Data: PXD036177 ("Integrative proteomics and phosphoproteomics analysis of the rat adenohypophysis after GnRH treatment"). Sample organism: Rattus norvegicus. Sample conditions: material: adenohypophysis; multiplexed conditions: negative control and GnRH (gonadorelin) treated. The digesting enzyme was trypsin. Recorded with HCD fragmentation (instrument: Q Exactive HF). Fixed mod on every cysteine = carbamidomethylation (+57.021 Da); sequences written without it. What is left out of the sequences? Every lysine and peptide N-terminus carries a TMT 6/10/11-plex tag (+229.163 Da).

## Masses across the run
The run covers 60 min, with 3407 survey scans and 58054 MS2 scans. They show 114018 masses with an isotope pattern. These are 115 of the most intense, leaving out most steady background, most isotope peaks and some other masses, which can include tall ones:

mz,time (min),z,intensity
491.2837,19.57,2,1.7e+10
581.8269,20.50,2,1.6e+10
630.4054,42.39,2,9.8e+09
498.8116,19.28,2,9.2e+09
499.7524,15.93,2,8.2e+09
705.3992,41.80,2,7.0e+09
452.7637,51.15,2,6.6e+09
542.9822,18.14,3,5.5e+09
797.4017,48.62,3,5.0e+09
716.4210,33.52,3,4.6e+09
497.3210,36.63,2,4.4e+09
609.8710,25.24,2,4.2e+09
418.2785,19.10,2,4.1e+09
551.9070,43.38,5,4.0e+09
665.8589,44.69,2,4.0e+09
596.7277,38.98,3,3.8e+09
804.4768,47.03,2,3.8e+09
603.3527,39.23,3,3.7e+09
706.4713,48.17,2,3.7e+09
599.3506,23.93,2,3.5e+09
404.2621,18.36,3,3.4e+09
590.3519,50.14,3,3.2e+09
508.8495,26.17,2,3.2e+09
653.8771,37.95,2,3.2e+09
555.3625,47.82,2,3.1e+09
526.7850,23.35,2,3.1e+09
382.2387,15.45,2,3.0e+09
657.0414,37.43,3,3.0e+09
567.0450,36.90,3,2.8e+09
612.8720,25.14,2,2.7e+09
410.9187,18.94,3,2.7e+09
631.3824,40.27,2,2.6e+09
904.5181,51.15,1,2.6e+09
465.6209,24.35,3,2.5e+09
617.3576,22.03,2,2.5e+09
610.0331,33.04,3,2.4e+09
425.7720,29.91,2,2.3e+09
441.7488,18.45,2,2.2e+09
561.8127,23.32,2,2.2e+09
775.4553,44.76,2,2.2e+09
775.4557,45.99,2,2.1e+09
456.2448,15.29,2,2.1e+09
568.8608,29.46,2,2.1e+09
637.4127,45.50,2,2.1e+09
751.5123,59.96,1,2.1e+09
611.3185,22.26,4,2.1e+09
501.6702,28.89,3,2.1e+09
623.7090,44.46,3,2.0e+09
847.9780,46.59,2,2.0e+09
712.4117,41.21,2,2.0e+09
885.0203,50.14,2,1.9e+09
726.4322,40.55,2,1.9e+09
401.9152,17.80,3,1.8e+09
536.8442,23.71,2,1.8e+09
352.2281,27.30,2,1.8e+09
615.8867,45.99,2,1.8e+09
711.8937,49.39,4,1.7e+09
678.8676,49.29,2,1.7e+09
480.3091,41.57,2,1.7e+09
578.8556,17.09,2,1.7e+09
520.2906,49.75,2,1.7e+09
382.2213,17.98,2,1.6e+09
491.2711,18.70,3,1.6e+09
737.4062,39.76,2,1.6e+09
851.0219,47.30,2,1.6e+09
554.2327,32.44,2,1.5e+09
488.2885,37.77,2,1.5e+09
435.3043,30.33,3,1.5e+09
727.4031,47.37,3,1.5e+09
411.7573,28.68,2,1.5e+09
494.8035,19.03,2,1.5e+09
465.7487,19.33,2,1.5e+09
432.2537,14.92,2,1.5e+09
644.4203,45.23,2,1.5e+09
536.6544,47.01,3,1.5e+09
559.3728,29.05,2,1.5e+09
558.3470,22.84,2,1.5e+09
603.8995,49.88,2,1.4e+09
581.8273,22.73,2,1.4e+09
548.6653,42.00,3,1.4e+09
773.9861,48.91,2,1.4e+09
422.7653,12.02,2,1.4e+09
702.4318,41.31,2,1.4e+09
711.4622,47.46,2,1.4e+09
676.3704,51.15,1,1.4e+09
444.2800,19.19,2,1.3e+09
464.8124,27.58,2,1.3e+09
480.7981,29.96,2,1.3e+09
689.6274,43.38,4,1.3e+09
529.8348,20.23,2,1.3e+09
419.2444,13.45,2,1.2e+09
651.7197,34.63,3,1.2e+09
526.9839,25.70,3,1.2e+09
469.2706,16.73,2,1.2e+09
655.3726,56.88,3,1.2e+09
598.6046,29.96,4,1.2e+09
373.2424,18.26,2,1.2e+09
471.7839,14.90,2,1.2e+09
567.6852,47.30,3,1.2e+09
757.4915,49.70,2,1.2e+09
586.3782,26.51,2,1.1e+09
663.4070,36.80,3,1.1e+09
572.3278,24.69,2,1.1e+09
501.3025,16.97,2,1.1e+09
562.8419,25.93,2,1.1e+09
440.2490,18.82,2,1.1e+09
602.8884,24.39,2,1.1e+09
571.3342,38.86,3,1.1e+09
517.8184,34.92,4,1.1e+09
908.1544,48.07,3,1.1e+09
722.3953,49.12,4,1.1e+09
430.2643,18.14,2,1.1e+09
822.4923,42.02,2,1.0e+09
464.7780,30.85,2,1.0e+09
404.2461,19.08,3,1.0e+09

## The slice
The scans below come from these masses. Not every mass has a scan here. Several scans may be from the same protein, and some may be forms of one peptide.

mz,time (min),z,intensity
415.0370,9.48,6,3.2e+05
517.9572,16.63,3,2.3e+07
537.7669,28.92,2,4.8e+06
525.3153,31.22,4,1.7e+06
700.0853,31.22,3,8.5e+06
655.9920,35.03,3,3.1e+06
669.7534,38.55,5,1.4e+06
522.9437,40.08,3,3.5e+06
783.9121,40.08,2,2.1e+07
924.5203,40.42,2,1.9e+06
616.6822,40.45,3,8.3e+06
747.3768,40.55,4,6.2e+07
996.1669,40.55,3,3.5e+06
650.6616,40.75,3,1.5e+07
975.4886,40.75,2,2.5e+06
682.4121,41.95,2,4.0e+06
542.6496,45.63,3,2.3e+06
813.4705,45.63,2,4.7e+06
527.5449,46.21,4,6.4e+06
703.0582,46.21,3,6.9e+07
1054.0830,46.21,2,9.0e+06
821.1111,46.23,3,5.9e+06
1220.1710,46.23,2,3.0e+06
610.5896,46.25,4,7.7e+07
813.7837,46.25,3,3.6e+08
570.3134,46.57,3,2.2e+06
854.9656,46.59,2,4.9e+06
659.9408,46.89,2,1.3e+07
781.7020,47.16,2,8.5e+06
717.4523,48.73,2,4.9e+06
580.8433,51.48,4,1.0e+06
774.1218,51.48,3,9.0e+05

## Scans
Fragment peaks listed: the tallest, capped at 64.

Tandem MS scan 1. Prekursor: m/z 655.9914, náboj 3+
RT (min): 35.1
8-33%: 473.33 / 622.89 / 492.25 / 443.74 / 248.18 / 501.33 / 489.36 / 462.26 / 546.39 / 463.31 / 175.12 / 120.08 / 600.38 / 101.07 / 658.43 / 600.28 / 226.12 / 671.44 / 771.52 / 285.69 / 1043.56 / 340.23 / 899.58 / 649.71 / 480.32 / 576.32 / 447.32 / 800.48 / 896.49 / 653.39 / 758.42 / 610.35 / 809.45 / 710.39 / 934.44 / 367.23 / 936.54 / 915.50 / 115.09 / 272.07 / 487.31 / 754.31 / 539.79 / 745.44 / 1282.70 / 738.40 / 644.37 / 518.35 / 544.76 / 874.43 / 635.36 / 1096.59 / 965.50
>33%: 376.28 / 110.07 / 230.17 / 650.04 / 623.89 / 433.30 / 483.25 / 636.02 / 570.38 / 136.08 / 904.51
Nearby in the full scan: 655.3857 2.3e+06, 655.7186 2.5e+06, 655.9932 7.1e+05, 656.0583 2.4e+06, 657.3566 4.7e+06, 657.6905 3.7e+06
Ranked matches:
1) ASLPCAGAAALSM[Oxidation]ESER (probable)
From: Cysteine protease ATG4B (Atg4b, A0A0G2QC33)
Annotation: y1 (175.12); intact tag (230.17); a3 (473.33); b3 (501.33); y6 (754.31); b5 (758.42); y8-CH4SO (874.43)

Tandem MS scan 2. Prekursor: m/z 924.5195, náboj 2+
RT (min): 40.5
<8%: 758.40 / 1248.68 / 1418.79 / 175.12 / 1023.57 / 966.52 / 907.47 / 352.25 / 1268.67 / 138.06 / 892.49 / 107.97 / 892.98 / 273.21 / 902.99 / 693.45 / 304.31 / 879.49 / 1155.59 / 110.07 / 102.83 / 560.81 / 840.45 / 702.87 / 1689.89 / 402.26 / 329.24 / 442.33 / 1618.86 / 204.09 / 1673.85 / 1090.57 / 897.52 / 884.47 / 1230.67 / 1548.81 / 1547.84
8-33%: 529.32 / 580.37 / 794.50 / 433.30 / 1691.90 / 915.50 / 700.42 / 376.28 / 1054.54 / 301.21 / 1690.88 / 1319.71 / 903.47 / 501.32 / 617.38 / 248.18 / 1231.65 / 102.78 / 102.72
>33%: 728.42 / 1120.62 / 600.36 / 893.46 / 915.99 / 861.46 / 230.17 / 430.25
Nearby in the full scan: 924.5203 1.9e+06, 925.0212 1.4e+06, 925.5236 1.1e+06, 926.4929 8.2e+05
Ranked matches:
1) AEVAQPGGDTIFGK (confident)
From: Adenosine 5'-monophosphoramidase HINT1 (Hint1, P62959) (or a close relative)
Annotation: intact tag (230.17); a1 (273.21); b1 (301.21); y1 (376.28); a2 (402.26); b2 (430.25); y2 (433.30); a3 (501.32); b3 (529.32); y9++ (560.81); y3 (580.37); b4 (600.36); y4 (693.45); a5 (700.42); b5 (728.42); y5 (794.50); y8 (1023.57); b9 (1054.54); y9 (1120.62); b10 (1155.59); y10-H2O (1230.67); y10-NH3 (1231.65); y10 (1248.68); b11 (1268.67); y11 (1319.71); y12 (1418.79); y13 (1547.84)

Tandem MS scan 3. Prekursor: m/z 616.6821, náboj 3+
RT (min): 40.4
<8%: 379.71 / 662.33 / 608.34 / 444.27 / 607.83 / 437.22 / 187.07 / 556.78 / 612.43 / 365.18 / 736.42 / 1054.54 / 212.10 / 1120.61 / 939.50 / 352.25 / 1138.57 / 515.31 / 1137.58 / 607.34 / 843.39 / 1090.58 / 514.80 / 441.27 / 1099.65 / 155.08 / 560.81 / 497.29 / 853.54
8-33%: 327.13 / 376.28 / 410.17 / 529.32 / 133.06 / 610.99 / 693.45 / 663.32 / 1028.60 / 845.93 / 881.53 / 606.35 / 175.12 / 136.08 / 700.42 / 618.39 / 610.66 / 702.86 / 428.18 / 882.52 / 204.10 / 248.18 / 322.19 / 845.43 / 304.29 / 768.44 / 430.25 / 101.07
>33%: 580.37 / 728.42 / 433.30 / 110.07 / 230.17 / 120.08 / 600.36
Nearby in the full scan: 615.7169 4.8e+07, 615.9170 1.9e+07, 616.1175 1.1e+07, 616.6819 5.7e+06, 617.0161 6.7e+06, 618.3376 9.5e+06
Same neutral mass as scan 2, in a different charge state and at about the same time. The peaks in common include that scan's b5, b9, y1, y2, y3, y4, y9 and y9++.
Ranked matches:
1) AEVAQPGGDTIFGK (confident)
From: Adenosine 5'-monophosphoramidase HINT1 (Hint1, P62959) (or a close relative)
Annotation: imm Q (101.07); imm F (120.08); int PG (155.08); int PGG (212.10); intact tag (230.17); int PGGD (327.13); y1 (376.28); int PGGDT (428.18); b2 (430.25); y2 (433.30); b3 (529.32); y9++ (560.81); y3 (580.37); b4 (600.36); y4 (693.45); a5 (700.42); b5 (728.42); b9 (1054.54); y9 (1120.61); b10-H2O (1137.58); b10-NH3 (1138.57)

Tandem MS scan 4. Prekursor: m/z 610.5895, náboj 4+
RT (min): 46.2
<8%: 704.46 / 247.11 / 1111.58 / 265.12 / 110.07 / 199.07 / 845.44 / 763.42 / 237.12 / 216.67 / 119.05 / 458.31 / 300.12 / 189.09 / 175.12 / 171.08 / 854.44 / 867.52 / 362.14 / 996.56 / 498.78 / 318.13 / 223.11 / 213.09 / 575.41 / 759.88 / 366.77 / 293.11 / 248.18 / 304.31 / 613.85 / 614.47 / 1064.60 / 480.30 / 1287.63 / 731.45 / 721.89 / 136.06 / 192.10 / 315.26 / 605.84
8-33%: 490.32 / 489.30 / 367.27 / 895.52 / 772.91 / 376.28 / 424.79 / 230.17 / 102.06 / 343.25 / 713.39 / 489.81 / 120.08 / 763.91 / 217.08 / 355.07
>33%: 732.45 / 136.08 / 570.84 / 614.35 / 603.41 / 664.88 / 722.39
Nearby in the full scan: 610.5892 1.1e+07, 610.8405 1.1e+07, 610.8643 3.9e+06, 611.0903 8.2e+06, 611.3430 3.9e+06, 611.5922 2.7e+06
Ranked matches:
1) LFLEYTDTSYEDKK (confident)
From: Glutathione S-transferase Mu 2 (Gstm2, P08010)
Annotation: imm E (102.06); imm F (120.08); imm Y (136.08); int TS-H2O (171.08); int TS (189.09); int TD-H2O (199.07); int TD (217.08); intact tag (230.17); int YT-CO (237.12); int YT-H2O (247.11); int YT (265.12); int EY (293.11); int TDT-H2O (300.12); a1 (315.26); int TDT (318.13); b1 (343.25); y2++ (367.27); y1 (376.28); y3++ (424.79); y4-H2O++ (480.30); y4++ (489.30); b2 (490.32); y5++ (570.84); a3 (575.41); b3 (603.41); y6-NH3++ (605.84); y6++ (614.35); y7++ (664.88); a4 (704.46); y8-H2O++ (713.39); y8++ (722.39); b4 (732.45); y9-H2O++ (763.91); y9++ (772.91); y10-H2O++ (845.44); y10++ (854.44); a5 (867.52); b5 (895.52); b6 (996.56); b7 (1111.58)

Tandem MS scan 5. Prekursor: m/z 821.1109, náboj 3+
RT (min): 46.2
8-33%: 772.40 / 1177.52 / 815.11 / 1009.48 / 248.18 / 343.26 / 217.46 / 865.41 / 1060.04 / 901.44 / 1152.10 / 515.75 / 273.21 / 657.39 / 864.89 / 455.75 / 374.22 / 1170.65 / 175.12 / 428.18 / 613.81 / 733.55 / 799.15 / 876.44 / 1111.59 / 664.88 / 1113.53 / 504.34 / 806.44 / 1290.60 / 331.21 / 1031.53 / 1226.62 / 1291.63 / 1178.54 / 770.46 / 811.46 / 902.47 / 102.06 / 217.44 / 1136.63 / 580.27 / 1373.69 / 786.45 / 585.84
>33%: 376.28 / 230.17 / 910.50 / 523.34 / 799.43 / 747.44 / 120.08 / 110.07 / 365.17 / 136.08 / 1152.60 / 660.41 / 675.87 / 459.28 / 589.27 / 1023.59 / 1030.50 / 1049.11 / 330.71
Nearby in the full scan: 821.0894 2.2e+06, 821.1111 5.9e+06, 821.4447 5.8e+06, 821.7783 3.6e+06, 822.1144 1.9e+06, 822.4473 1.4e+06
Ranked matches: unidentified

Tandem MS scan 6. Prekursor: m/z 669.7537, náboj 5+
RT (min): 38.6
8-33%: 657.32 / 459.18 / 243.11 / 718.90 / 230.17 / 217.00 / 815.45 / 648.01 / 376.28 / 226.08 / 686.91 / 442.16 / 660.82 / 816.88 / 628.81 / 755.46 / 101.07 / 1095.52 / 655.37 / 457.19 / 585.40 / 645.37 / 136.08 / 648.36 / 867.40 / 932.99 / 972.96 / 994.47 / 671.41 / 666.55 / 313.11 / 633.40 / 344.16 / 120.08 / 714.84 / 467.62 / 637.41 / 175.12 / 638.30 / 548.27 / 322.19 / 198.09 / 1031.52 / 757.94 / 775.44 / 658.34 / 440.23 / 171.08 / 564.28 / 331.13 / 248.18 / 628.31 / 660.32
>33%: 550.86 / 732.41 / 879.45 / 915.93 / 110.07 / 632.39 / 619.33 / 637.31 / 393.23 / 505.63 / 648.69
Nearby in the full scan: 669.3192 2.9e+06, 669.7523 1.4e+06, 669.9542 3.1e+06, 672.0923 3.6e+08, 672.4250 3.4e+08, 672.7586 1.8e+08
Ranked matches:
1) KLTALDYHNPTGFN[Deamidated]CKDETEFR (likely)
From: RNA transcription, translation and transport factor protein (RGD1304704, A6KKK8), if the peptide is right
Annotation: imm H (110.07); imm F (120.08); imm Y (136.08); y1 (175.12); intact tag (230.17); y2 (322.19); b8+++ (467.62); b9+++ (505.63); b6++ (550.86); b7++ (632.39); y8++ (657.32); y9++ (714.84); b9++ (757.94); y11++ (816.88); y12++ (867.40); y13++ (915.93); y14++ (972.96)

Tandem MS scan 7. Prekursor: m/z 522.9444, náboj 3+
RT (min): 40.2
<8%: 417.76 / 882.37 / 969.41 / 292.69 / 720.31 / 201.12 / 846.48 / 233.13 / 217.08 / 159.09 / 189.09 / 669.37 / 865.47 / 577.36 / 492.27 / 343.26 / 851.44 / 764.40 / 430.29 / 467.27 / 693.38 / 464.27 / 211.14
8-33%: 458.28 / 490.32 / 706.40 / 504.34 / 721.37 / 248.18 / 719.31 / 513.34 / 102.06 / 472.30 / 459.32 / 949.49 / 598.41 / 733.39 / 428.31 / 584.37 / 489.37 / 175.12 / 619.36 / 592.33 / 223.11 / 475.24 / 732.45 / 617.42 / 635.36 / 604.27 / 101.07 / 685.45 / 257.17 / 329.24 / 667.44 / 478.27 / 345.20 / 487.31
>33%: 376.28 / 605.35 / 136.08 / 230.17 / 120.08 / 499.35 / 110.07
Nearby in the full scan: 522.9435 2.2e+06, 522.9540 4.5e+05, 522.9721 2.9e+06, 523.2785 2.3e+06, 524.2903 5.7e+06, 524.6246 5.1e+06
Ranked matches:
1) VVAVSYDEWNR (confident)
From: Glycogen debranching enzyme (Agl, A6HVA9)
Annotation: imm E (102.06); imm Y (136.08); imm W (159.09); y1 (175.12); intact tag (230.17); b1 (329.24); b2 (428.31); y3 (475.24); b3 (499.35); b4 (598.41); b5-H2O (667.44); b5 (685.45); y5 (719.31); y6 (882.37); y7 (969.41)
Further peaks fit a co-eluting peptide: LEYESFQCGQQIK, 4+, precursor 522.78. Ions: y1 (376.28); b2 (472.30); y3 (617.42); b3 (635.36); b4 (764.40); b5 (851.44)

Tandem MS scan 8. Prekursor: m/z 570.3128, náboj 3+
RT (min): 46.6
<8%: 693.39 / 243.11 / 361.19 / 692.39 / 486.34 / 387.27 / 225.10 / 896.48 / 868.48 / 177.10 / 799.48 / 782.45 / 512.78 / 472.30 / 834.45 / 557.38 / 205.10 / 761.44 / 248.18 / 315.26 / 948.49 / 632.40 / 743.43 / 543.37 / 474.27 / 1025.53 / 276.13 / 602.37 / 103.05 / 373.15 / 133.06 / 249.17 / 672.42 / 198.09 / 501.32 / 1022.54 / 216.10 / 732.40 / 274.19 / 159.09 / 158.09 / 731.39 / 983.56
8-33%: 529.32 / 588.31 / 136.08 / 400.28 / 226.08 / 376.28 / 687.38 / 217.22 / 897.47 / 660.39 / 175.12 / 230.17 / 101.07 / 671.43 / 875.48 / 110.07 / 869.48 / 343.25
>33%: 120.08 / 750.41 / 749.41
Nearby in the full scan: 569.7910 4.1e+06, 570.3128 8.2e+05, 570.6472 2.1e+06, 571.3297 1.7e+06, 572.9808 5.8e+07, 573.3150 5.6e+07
Ranked matches:
1) IGPYTNFVNIGER (confident)
From: Methionine synthase (Mtr, Q9Z2Q4)
Annotation: imm F (120.08); imm Y (136.08); y1-NH3 (158.09); y1 (175.12); int TN-H2O (198.09); int TN (216.10); intact tag (230.17); a1 (315.26); b1 (343.25); y3 (361.19); b2 (400.28); y4 (474.27); y5 (588.31); a4 (632.40); b4 (660.39); y6 (687.38); b5-H2O (743.43); b5 (761.44); y7 (834.45); b6 (875.48); y8 (948.49); b7 (1022.54)

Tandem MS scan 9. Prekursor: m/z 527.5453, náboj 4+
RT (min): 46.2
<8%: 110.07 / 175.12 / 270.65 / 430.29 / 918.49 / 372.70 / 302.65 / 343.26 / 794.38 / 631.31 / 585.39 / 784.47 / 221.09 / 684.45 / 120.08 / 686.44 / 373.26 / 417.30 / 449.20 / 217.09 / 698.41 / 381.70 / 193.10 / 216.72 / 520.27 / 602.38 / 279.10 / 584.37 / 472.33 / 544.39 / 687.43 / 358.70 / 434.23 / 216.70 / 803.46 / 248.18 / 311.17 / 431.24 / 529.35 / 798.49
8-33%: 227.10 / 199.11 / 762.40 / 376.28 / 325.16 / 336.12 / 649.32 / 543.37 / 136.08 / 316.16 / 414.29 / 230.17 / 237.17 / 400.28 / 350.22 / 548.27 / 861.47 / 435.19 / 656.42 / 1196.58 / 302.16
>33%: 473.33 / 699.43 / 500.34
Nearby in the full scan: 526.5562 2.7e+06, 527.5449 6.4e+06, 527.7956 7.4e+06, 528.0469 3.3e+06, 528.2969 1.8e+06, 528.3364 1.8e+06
Ranked matches:
1) GM[Oxidation]NTLVGYDLVPEPK (confident)
From: Cytochrome c oxidase subunit 5A, mitochondrial (Cox5a, P11240)
Annotation: imm Y (136.08); int GY-CO (193.10); int PE-CO (199.11); int GY (221.09); int PE (227.10); intact tag (230.17); y2++ (237.17); int YD (279.10); int GYD (336.12); y4++ (350.22); y1 (376.28); b2 (434.23); int VGYD (435.19); int GYDL (449.20); y2 (473.33); a3 (520.27); b3 (548.27); y3 (602.38); b4-H2O (631.31); b4 (649.32); b5-CH4SO (698.41); y4 (699.43); b5 (762.40); y5 (798.49); b6 (861.47); b7 (918.49); b9 (1196.58)

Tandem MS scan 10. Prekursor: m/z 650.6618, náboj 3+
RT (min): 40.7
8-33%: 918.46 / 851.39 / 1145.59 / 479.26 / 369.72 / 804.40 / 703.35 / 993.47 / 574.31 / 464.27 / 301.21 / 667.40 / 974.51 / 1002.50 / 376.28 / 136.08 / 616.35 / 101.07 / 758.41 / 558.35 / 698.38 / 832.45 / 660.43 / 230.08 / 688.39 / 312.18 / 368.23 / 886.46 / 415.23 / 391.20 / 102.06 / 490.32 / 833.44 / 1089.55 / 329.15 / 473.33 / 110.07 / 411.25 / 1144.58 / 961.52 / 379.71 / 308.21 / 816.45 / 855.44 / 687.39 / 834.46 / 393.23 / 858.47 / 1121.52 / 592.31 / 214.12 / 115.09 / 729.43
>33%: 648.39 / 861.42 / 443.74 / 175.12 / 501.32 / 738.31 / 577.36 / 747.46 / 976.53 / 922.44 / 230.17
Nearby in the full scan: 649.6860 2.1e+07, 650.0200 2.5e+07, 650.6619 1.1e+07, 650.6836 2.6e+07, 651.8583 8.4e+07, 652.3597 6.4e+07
Relative to scan 1, the neutral mass is about 15.99 Da lighter. The peaks in common include scan 1's b3, b5 and y1. Moved by the same mass: scan 1's y6 to 738.31.
Ranked matches:
1) ASLPCAGAAALSMESER (confident)
From: Cysteine protease ATG4B (Atg4b, A0A0G2QC33)
Annotation: imm E (102.06); y1 (175.12); int AAA (214.12); intact tag (230.17); b1 (301.21); y3 (391.20); a3 (473.33); b3 (501.32); y6 (738.31); b5 (758.41); y7 (851.39); a7 (858.47); b7 (886.46); y8 (922.44); y9 (993.47); y11 (1121.52)

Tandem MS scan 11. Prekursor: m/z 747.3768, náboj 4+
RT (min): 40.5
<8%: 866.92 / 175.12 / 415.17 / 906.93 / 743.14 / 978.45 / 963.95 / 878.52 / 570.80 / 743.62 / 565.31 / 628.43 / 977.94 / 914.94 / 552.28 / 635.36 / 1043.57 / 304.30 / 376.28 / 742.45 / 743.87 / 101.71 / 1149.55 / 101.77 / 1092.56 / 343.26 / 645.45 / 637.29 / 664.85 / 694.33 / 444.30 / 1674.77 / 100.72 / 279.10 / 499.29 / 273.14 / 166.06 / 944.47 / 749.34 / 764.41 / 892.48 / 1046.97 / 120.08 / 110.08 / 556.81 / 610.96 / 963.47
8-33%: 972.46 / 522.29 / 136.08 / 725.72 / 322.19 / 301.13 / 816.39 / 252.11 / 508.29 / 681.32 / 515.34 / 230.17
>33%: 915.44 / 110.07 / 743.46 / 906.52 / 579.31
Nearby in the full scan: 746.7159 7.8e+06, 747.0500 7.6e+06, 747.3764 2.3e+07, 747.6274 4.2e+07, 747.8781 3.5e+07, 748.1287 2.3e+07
Ranked matches:
1) LTALDYHNPTGFNCKDETEFR (confident)
From: RNA transcription, translation and transport factor protein (RGD1304704, A6KKK8)
Annotation: imm H (110.07); imm F (120.08); imm Y (136.08); y1 (175.12); intact tag (230.17); int HN (252.11); int YH-CO (273.14); int DY (279.10); int YH (301.13); y2 (322.19); b1 (343.26); int YHN (415.17); b2 (444.30); b3 (515.34); b7++ (522.29); y4 (552.28); b8-NH3++ (570.80); b8++ (579.31); b4 (628.43); y5 (681.32); y15+++ (694.33); b5 (743.46); y11++ (816.39); y12++ (866.92); a6 (878.52); b6 (906.52); y13-NH3++ (906.93); y13++ (915.44); y14-H2O++ (963.47); y14-NH3++ (963.95); y14++ (972.46); b7 (1043.57)

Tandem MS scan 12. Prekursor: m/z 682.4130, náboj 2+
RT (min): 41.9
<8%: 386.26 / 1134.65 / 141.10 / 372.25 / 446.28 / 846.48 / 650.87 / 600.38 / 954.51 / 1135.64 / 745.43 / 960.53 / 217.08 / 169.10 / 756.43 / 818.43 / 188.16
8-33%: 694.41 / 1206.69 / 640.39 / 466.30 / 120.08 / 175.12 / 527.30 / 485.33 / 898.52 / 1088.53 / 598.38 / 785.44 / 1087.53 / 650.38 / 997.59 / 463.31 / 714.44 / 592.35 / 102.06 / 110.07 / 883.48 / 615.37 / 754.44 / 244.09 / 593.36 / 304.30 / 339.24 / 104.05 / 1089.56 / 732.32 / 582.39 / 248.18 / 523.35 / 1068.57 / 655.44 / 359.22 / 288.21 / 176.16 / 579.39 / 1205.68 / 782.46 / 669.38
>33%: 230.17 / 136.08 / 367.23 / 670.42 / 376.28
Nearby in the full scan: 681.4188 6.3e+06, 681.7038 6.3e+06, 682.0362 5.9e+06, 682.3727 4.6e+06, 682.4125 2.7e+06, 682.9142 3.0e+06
Ranked matches:
1) HVIDFFK (confident)
From: RNA-binding protein 12 (Rbm12, A0A9K3Y8G9)
Annotation: imm H (110.07); imm F (120.08); intact tag (230.17); a1 (339.24); b1 (367.23); y1 (376.28); b2 (466.30); y2 (523.35); b3 (579.39); y3 (670.42); b4 (694.41); y4 (785.44); y5 (898.52); y6 (997.59)

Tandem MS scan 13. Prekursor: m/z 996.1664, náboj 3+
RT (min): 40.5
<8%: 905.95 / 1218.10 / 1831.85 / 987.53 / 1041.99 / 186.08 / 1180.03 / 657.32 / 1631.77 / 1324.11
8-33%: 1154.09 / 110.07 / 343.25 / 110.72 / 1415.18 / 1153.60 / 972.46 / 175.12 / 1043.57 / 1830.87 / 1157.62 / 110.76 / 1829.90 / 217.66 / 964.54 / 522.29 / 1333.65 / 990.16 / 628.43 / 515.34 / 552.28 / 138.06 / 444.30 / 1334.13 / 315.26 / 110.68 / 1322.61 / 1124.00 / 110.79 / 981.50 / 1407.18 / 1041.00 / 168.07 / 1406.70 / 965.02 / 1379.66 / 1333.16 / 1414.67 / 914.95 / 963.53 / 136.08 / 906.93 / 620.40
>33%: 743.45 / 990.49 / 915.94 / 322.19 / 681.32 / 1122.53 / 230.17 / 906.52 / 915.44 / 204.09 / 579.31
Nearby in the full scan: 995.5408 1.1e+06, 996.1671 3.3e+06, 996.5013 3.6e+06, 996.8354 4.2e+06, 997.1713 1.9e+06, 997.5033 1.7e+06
The same neutral mass as scan 11, in a different charge state and at about the same time. The peaks in common include scan 11's b7++, b8++, y1, y2, y4, y5, y13++ and y14++.
Ranked matches:
1) LTALDYHNPTGFNCKDETEFR (confident)
From: RNA transcription, translation and transport factor protein (RGD1304704, A6KKK8)
Annotation: imm H (110.07); imm Y (136.08); y1 (175.12); intact tag (230.17); a1 (315.26); y2 (322.19); b1 (343.25); b2 (444.30); b3 (515.34); b7++ (522.29); y4 (552.28); b8++ (579.31); b4 (628.43); y8++ (657.32); y5 (681.32); b5 (743.45); b6 (906.52); y13-NH3++ (906.93); y13++ (915.44); y13++ M+1 (915.94); y14++ (972.46); parent-H2O+++ (990.16); parent-NH3+++ (990.49); y15++ (1041.00); b7 (1043.57); y16++ (1122.53); y7 (1153.60); b8 (1157.62); y17++ (1180.03); b17++ (1218.10); y20++ (1322.61); b19++ (1333.16); b19++ M+1 (1333.65); b20++ (1406.70); y11 (1631.77); y13 (1829.90)

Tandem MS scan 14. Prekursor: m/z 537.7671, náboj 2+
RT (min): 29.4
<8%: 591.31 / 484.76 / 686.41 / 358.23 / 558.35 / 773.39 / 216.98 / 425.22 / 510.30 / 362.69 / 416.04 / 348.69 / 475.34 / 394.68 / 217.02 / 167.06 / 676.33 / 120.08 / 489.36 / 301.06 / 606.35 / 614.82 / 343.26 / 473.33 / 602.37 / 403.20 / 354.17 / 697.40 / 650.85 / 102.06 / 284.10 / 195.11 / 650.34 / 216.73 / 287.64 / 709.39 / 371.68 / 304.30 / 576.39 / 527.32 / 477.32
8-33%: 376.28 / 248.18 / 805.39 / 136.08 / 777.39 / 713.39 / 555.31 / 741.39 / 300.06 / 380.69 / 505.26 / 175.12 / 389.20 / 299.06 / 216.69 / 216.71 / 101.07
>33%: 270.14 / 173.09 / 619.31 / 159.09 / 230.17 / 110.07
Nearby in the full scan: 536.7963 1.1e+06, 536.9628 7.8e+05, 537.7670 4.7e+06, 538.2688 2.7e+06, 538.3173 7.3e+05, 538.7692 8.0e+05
Ranked matches:
1) QM[Oxidation]NWPPG (probable)
From: Adenosine 5'-monophosphoramidase HINT1 (Hint1, P62959)
Annotation: imm Q (101.07); imm W (159.09); y2 (173.09); intact tag (230.17); y3 (270.14); b1 (358.23); b2 (505.26); b3-CH4SO (555.31); a3 (591.31); b3 (619.31); b4-CH4SO (741.39); a4 (777.39); b4 (805.39)

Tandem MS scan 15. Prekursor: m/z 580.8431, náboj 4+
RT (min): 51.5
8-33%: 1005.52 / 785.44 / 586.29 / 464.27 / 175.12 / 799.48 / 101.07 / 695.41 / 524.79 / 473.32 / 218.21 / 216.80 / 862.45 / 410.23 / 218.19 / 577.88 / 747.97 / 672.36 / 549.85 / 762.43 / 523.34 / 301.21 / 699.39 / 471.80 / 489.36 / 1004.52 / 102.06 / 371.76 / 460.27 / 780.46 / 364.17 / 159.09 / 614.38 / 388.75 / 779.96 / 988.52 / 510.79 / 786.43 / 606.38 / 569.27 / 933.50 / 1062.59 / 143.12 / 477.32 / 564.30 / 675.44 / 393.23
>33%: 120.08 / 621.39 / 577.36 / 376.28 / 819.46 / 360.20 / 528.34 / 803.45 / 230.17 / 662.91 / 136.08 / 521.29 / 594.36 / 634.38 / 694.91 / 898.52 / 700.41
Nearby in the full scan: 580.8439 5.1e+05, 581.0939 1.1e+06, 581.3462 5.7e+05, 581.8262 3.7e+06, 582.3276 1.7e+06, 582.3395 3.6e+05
Ranked matches:
1) YAGLQGLM[Oxidation]SVLAEIRPK (confident)
From: Glycogen debranching enzyme (Agl, A6HVA9)
Annotation: imm Q (101.07); imm E (102.06); imm Y (136.08); intact tag (230.17); y4++ (371.76); y1 (376.28); b1 (393.23); b2 (464.27); y6++ (471.80); y2 (473.32); b3 (521.29); y7++ (528.34); y8++ (577.88); a4 (606.38); y9++ (621.39); b4 (634.38); y10-CH4SO++ (662.91); y10++ (694.91); y12-CH4SO++ (747.97); b5 (762.43); y12++ (779.96); y12++ M+1 (780.46); b6 (819.46)
Further peaks fit a co-eluting peptide: AYIPEGQR, 2+, precursor 581.83. Ions: y1 (175.12); y3 (360.20); b3 (577.36); y5 (586.29); b5 (803.45); y7 (862.45)

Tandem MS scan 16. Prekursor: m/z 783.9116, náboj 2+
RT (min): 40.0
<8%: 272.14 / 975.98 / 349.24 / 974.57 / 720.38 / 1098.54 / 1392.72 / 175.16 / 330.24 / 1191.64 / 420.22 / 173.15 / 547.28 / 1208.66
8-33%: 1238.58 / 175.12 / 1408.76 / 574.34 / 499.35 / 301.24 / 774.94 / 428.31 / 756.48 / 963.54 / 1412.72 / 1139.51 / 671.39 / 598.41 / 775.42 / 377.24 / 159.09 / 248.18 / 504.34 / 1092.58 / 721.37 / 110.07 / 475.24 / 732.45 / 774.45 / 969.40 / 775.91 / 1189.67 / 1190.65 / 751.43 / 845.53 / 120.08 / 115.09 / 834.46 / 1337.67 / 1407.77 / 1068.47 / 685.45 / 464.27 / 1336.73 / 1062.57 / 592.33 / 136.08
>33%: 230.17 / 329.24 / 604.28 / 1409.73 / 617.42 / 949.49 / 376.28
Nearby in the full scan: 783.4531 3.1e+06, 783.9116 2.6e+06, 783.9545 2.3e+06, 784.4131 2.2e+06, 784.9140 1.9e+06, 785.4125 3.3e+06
The same neutral mass as scan 7, at another charge and at about the same time. Shared peaks include that scan's b1, b2, b3, b4, b5, y1, y3 and y7.
Ranked matches:
1) VVAVSYDEWNR (confident)
From: Glycogen debranching enzyme (Agl, A6HVA9)
Annotation: imm Y (136.08); imm W (159.09); y1 (175.12); intact tag (230.17); y2-NH3 (272.14); a1 (301.24); b1 (329.24); b2 (428.31); y3 (475.24); b3 (499.35); b4 (598.41); y4 (604.28); b5 (685.45); b7 (963.54); y7 (969.40); y8 (1068.47); b8 (1092.58); y9 (1139.51); y10 (1238.58)

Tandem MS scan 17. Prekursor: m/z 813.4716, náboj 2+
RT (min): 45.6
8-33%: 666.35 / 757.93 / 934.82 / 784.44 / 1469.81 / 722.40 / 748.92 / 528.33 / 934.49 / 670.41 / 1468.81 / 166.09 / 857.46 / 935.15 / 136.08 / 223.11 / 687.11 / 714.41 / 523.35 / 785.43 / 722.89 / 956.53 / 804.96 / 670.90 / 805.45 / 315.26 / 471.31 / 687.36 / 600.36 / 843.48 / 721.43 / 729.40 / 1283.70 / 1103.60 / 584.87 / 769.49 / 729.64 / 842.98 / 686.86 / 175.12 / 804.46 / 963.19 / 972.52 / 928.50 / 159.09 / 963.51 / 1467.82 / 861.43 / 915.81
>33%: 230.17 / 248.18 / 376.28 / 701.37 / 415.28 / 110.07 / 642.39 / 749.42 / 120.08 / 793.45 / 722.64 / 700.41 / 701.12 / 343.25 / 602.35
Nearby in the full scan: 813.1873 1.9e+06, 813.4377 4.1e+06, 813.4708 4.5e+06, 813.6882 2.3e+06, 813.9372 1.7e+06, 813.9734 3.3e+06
Ranked matches:
1) LQEQEVFFK (confident)
From: STE20-like serine/threonine-protein kinase (Slk, O08815)
Annotation: imm F (120.08); intact tag (230.17); a1 (315.26); b1 (343.25); y1 (376.28); b2 (471.31); y2 (523.35); b3 (600.36); y3 (670.41); y4 (769.49); parent-H2O++ (804.46); parent-NH3++ (804.96); b5 (857.46); b6 (956.53); b7 (1103.60)

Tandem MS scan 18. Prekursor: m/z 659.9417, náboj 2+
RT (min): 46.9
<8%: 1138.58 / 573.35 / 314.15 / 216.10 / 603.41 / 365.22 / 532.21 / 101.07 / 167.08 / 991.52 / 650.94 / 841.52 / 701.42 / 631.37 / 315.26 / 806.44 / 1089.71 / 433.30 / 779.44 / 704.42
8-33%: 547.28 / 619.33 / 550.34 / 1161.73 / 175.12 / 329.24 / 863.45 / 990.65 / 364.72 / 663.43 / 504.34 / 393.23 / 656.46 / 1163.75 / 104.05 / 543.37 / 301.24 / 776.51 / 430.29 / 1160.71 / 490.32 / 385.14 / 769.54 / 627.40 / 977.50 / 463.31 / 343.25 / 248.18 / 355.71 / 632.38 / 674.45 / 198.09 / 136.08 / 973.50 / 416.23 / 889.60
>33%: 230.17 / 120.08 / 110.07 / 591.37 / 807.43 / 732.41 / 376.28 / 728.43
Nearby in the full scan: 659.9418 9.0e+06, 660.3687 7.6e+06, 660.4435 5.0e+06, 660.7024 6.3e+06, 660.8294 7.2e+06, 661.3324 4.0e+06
Ranked matches:
1) VTLLLSSK (confident)
From: RNA-binding protein 12 (Rbm12, A0A9K3Y8G9)
Annotation: intact tag (230.17); a1 (301.24); b1 (329.24); y1 (376.28); b2 (430.29); y2 (463.31); b3 (543.37); y3 (550.34); parent-H2O++ (650.94); b4 (656.46); y4 (663.43); b5 (769.54); y5 (776.51); y6 (889.60); y7 (990.65)
Further peaks fit a co-eluting peptide: DAMLFPSFIHSQK, 3+, precursor 660.37. Ions: b2 (416.23); y2 (504.34); b3 (547.28); y3 (591.37); y4 (728.43); b5 (807.43); b7 (991.52); b8 (1138.58)

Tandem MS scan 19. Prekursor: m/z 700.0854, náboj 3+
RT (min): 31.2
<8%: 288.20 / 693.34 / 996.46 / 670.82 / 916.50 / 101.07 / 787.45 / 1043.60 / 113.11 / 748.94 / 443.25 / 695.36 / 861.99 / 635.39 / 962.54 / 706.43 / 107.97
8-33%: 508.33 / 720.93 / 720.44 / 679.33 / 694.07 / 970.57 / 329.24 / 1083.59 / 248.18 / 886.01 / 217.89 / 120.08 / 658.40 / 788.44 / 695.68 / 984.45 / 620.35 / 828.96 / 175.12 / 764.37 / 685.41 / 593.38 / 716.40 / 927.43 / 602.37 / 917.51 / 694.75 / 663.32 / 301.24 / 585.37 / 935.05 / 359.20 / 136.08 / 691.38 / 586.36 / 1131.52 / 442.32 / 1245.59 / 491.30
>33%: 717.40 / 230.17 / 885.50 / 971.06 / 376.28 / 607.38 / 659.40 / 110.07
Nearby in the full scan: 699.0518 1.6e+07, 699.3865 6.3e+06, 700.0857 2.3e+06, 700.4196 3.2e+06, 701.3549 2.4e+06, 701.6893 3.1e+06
Ranked matches:
1) VLSEKPTPEGPEK (confident)
From: STE20-like serine/threonine-protein kinase (Slk, O08815)
Annotation: intact tag (230.17); a1 (301.24); b1 (329.24); y1 (376.28); b2 (442.32); y6++ (443.25); b5++ (508.33); y3 (602.37); b7++ (607.38); b4 (658.40); y4 (659.40); int EKPT (685.41); b9++ (720.44); y9++ (720.93); b10++ (748.94); y5 (788.44); y11++ (828.96); b12++ (861.99); y6 (885.50); y8 (1083.59)

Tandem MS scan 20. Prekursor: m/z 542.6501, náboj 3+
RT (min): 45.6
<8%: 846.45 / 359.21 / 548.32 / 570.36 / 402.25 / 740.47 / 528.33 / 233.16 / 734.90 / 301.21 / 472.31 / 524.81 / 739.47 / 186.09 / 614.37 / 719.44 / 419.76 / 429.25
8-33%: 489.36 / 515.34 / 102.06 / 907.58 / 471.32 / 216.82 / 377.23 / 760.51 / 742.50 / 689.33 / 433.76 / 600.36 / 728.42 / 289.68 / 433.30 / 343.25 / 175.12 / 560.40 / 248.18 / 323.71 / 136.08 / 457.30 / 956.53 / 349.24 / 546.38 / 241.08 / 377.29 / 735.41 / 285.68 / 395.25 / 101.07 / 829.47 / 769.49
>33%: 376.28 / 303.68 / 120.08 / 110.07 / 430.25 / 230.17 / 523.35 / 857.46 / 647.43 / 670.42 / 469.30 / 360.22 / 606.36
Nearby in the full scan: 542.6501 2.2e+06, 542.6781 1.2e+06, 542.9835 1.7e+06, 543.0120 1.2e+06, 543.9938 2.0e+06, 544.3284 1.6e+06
The same neutral mass as scan 17, at another charge and at about the same time. The peaks in common include scan 17's b1, b2, b3, b5, b6, y1, y2 and y3.
Ranked matches:
1) LQEQEVFFK (confident)
From: STE20-like serine/threonine-protein kinase (Slk, O08815)
Annotation: imm Q (101.07); imm E (102.06); imm F (120.08); intact tag (230.17); b1 (343.25); y1 (376.28); b2 (471.32); y2 (523.35); b3 (600.36); y3 (670.42); b4 (728.42); a5 (829.47); b5 (857.46); b6 (956.53)

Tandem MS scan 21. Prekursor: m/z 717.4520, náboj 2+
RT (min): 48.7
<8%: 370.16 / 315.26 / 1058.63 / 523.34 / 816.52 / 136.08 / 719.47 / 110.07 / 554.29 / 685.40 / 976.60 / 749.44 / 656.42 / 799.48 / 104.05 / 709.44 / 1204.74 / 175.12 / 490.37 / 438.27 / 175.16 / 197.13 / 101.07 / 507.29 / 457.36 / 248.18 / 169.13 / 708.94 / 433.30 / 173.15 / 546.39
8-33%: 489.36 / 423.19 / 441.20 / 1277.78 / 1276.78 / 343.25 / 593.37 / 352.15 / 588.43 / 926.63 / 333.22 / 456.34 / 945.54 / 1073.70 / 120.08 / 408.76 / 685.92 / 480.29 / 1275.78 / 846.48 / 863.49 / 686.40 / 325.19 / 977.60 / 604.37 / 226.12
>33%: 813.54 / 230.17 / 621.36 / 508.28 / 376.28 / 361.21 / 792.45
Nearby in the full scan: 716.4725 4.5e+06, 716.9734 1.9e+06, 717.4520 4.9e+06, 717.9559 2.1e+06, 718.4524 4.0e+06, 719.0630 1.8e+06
Ranked matches:
1) MFLPQVIK (confident)
From: Methionine synthase (Mtr, Q9Z2Q4)
Annotation: imm Q (101.07); imm M (104.05); imm F (120.08); int PQ (226.12); intact tag (230.17); int PQV (325.19); a1 (333.22); b1 (361.21); y1 (376.28); int LPQV (438.27); a2 (480.29); y2 (489.36); b2 (508.28); y3 (588.43); a3 (593.37); b3 (621.36); parent-NH3++ (708.94); parent-NH3++ M+1 (709.44); y5 (813.54); b5 (846.48); y6 (926.63); b6 (945.54); b7 (1058.63); y7 (1073.70)

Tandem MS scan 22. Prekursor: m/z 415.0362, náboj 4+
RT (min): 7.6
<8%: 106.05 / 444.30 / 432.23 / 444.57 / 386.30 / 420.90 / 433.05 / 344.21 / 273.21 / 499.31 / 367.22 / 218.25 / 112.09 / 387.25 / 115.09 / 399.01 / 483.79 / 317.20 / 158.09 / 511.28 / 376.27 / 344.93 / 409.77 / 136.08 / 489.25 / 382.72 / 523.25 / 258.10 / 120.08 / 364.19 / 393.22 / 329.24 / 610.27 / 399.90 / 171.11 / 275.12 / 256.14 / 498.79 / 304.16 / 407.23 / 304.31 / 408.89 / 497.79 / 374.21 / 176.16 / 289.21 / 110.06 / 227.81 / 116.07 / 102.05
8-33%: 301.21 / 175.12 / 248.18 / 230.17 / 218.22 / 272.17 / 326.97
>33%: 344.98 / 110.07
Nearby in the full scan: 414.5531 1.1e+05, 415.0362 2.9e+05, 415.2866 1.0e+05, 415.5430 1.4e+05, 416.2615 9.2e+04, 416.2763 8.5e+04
Ranked matches: no peptide assigned

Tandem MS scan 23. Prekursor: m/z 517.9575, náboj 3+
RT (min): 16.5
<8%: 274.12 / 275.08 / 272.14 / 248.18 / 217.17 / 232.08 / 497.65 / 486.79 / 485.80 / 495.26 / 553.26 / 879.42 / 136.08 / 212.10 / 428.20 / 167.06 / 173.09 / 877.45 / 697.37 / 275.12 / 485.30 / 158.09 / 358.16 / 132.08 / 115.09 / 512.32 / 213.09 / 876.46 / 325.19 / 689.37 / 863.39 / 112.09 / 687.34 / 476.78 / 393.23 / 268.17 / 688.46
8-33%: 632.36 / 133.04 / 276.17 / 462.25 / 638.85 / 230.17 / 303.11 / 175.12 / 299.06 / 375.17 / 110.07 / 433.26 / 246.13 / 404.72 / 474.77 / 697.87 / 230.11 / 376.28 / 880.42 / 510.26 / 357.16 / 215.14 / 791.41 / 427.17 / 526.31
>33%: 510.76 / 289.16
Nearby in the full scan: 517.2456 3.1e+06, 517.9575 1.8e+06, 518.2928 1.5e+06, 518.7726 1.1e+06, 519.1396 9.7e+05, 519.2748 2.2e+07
Ranked matches:
1) YKDSVPDNR (confident)
From: RNA transcription, translation and transport factor protein (RGD1304704, A6KKK8)
Annotation: imm R-NH3 (112.09); imm Y (136.08); y1-NH3 (158.09); y1 (175.12); intact tag (230.17); y2-NH3 (272.14); y2 (289.16); b1 (393.23); b3++ (433.26); b4++ (476.78); b5++ (526.31); b7++ (632.36); y6 (687.34); b8++ (689.37)

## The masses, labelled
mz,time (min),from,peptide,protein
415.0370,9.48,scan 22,not assigned,-
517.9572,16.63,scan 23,YKDSVPDNR,"RNA transcription, translation and transport factor protein (A6KKK8)"
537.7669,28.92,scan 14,QM[Oxidation]NWPPG,Hint1
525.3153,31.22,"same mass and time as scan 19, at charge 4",VLSEKPTPEGPEK,Slk
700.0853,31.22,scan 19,VLSEKPTPEGPEK,Slk
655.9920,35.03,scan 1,ASLPCAGAAALSM[Oxidation]ESER,Atg4b
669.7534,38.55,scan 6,KLTALDYHNPTGFN[Deamidated]CKDETEFR (uncertain),"RNA transcription, translation and transport factor protein (A6KKK8), if the peptide is right"
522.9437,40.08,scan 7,VVAVSYDEWNR,Agl
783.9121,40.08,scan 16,VVAVSYDEWNR,Agl
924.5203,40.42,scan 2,AEVAQPGGDTIFGK,Hint1 (or a close relative)
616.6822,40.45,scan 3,AEVAQPGGDTIFGK,Hint1 (or a close relative)
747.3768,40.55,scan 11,LTALDYHNPTGFNCKDETEFR,"RNA transcription, translation and transport factor protein (A6KKK8)"
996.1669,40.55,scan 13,LTALDYHNPTGFNCKDETEFR,"RNA transcription, translation and transport factor protein (A6KKK8)"
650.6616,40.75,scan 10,ASLPCAGAAALSMESER,Atg4b
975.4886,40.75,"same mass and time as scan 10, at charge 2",ASLPCAGAAALSMESER,Atg4b
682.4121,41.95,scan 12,HVIDFFK,Rbm12
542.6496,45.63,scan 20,LQEQEVFFK,Slk
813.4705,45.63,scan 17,LQEQEVFFK,Slk
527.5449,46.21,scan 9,GM[Oxidation]NTLVGYDLVPEPK,Cox5a
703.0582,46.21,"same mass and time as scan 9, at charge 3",GM[Oxidation]NTLVGYDLVPEPK,Cox5a
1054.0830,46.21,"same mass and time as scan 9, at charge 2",GM[Oxidation]NTLVGYDLVPEPK,Cox5a
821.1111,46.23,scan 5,not assigned,-
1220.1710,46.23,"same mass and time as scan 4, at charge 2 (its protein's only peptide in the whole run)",LFLEYTDTSYEDKK,Gstm2 (rests on one peptide)
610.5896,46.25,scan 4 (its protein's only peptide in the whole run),LFLEYTDTSYEDKK,Gstm2 (rests on one peptide)
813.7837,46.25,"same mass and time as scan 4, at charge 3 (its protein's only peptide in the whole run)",LFLEYTDTSYEDKK,Gstm2 (rests on one peptide)
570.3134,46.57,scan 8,IGPYTNFVNIGER,Mtr
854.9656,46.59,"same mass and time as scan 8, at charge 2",IGPYTNFVNIGER,Mtr
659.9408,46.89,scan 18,VTLLLSSK,Rbm12
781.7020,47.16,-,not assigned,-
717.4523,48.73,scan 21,MFLPQVIK,Mtr
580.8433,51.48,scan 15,YAGLQGLM[Oxidation]SVLAEIRPK,Agl
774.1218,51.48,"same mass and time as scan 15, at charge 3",YAGLQGLM[Oxidation]SVLAEIRPK,Agl

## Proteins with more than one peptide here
- Scans 2, 3 and 14: 2 peptides of Adenosine 5'-monophosphoramidase HINT1 (Hint1, P62959). These scans cover residues 8-21 and 120-126 of its 126 residues. 1 of the peptides could also come from a close relative.
- Scans 7, 15 and 16: 2 peptides of Glycogen debranching enzyme (Agl, A6HVA9). These scans cover residues 933-949 and 1319-1329 of its 1532 residues.
- Scans 8 and 21: 2 peptides of Methionine synthase (Mtr, Q9Z2Q4). These scans cover residues 353-365 and 716-723 of its 1253 residues.
- Scans 11, 13 and 23: 2 peptides of RNA transcription, translation and transport factor protein (RGD1304704, A6KKK8). These scans cover residues 6-26 and 99-107 of its 178 residues. Scan 6 may belong here too.
- Scans 12 and 18: 2 peptides of RNA-binding protein 12 (Rbm12, A0A9K3Y8G9). These scans cover residues 69-76 and 445-451 of its 1032 residues.
- Scans 17, 19 and 20: 2 peptides of STE20-like serine/threonine-protein kinase (Slk, O08815). These scans cover residues 380-392 and 1165-1173 of its 1206 residues.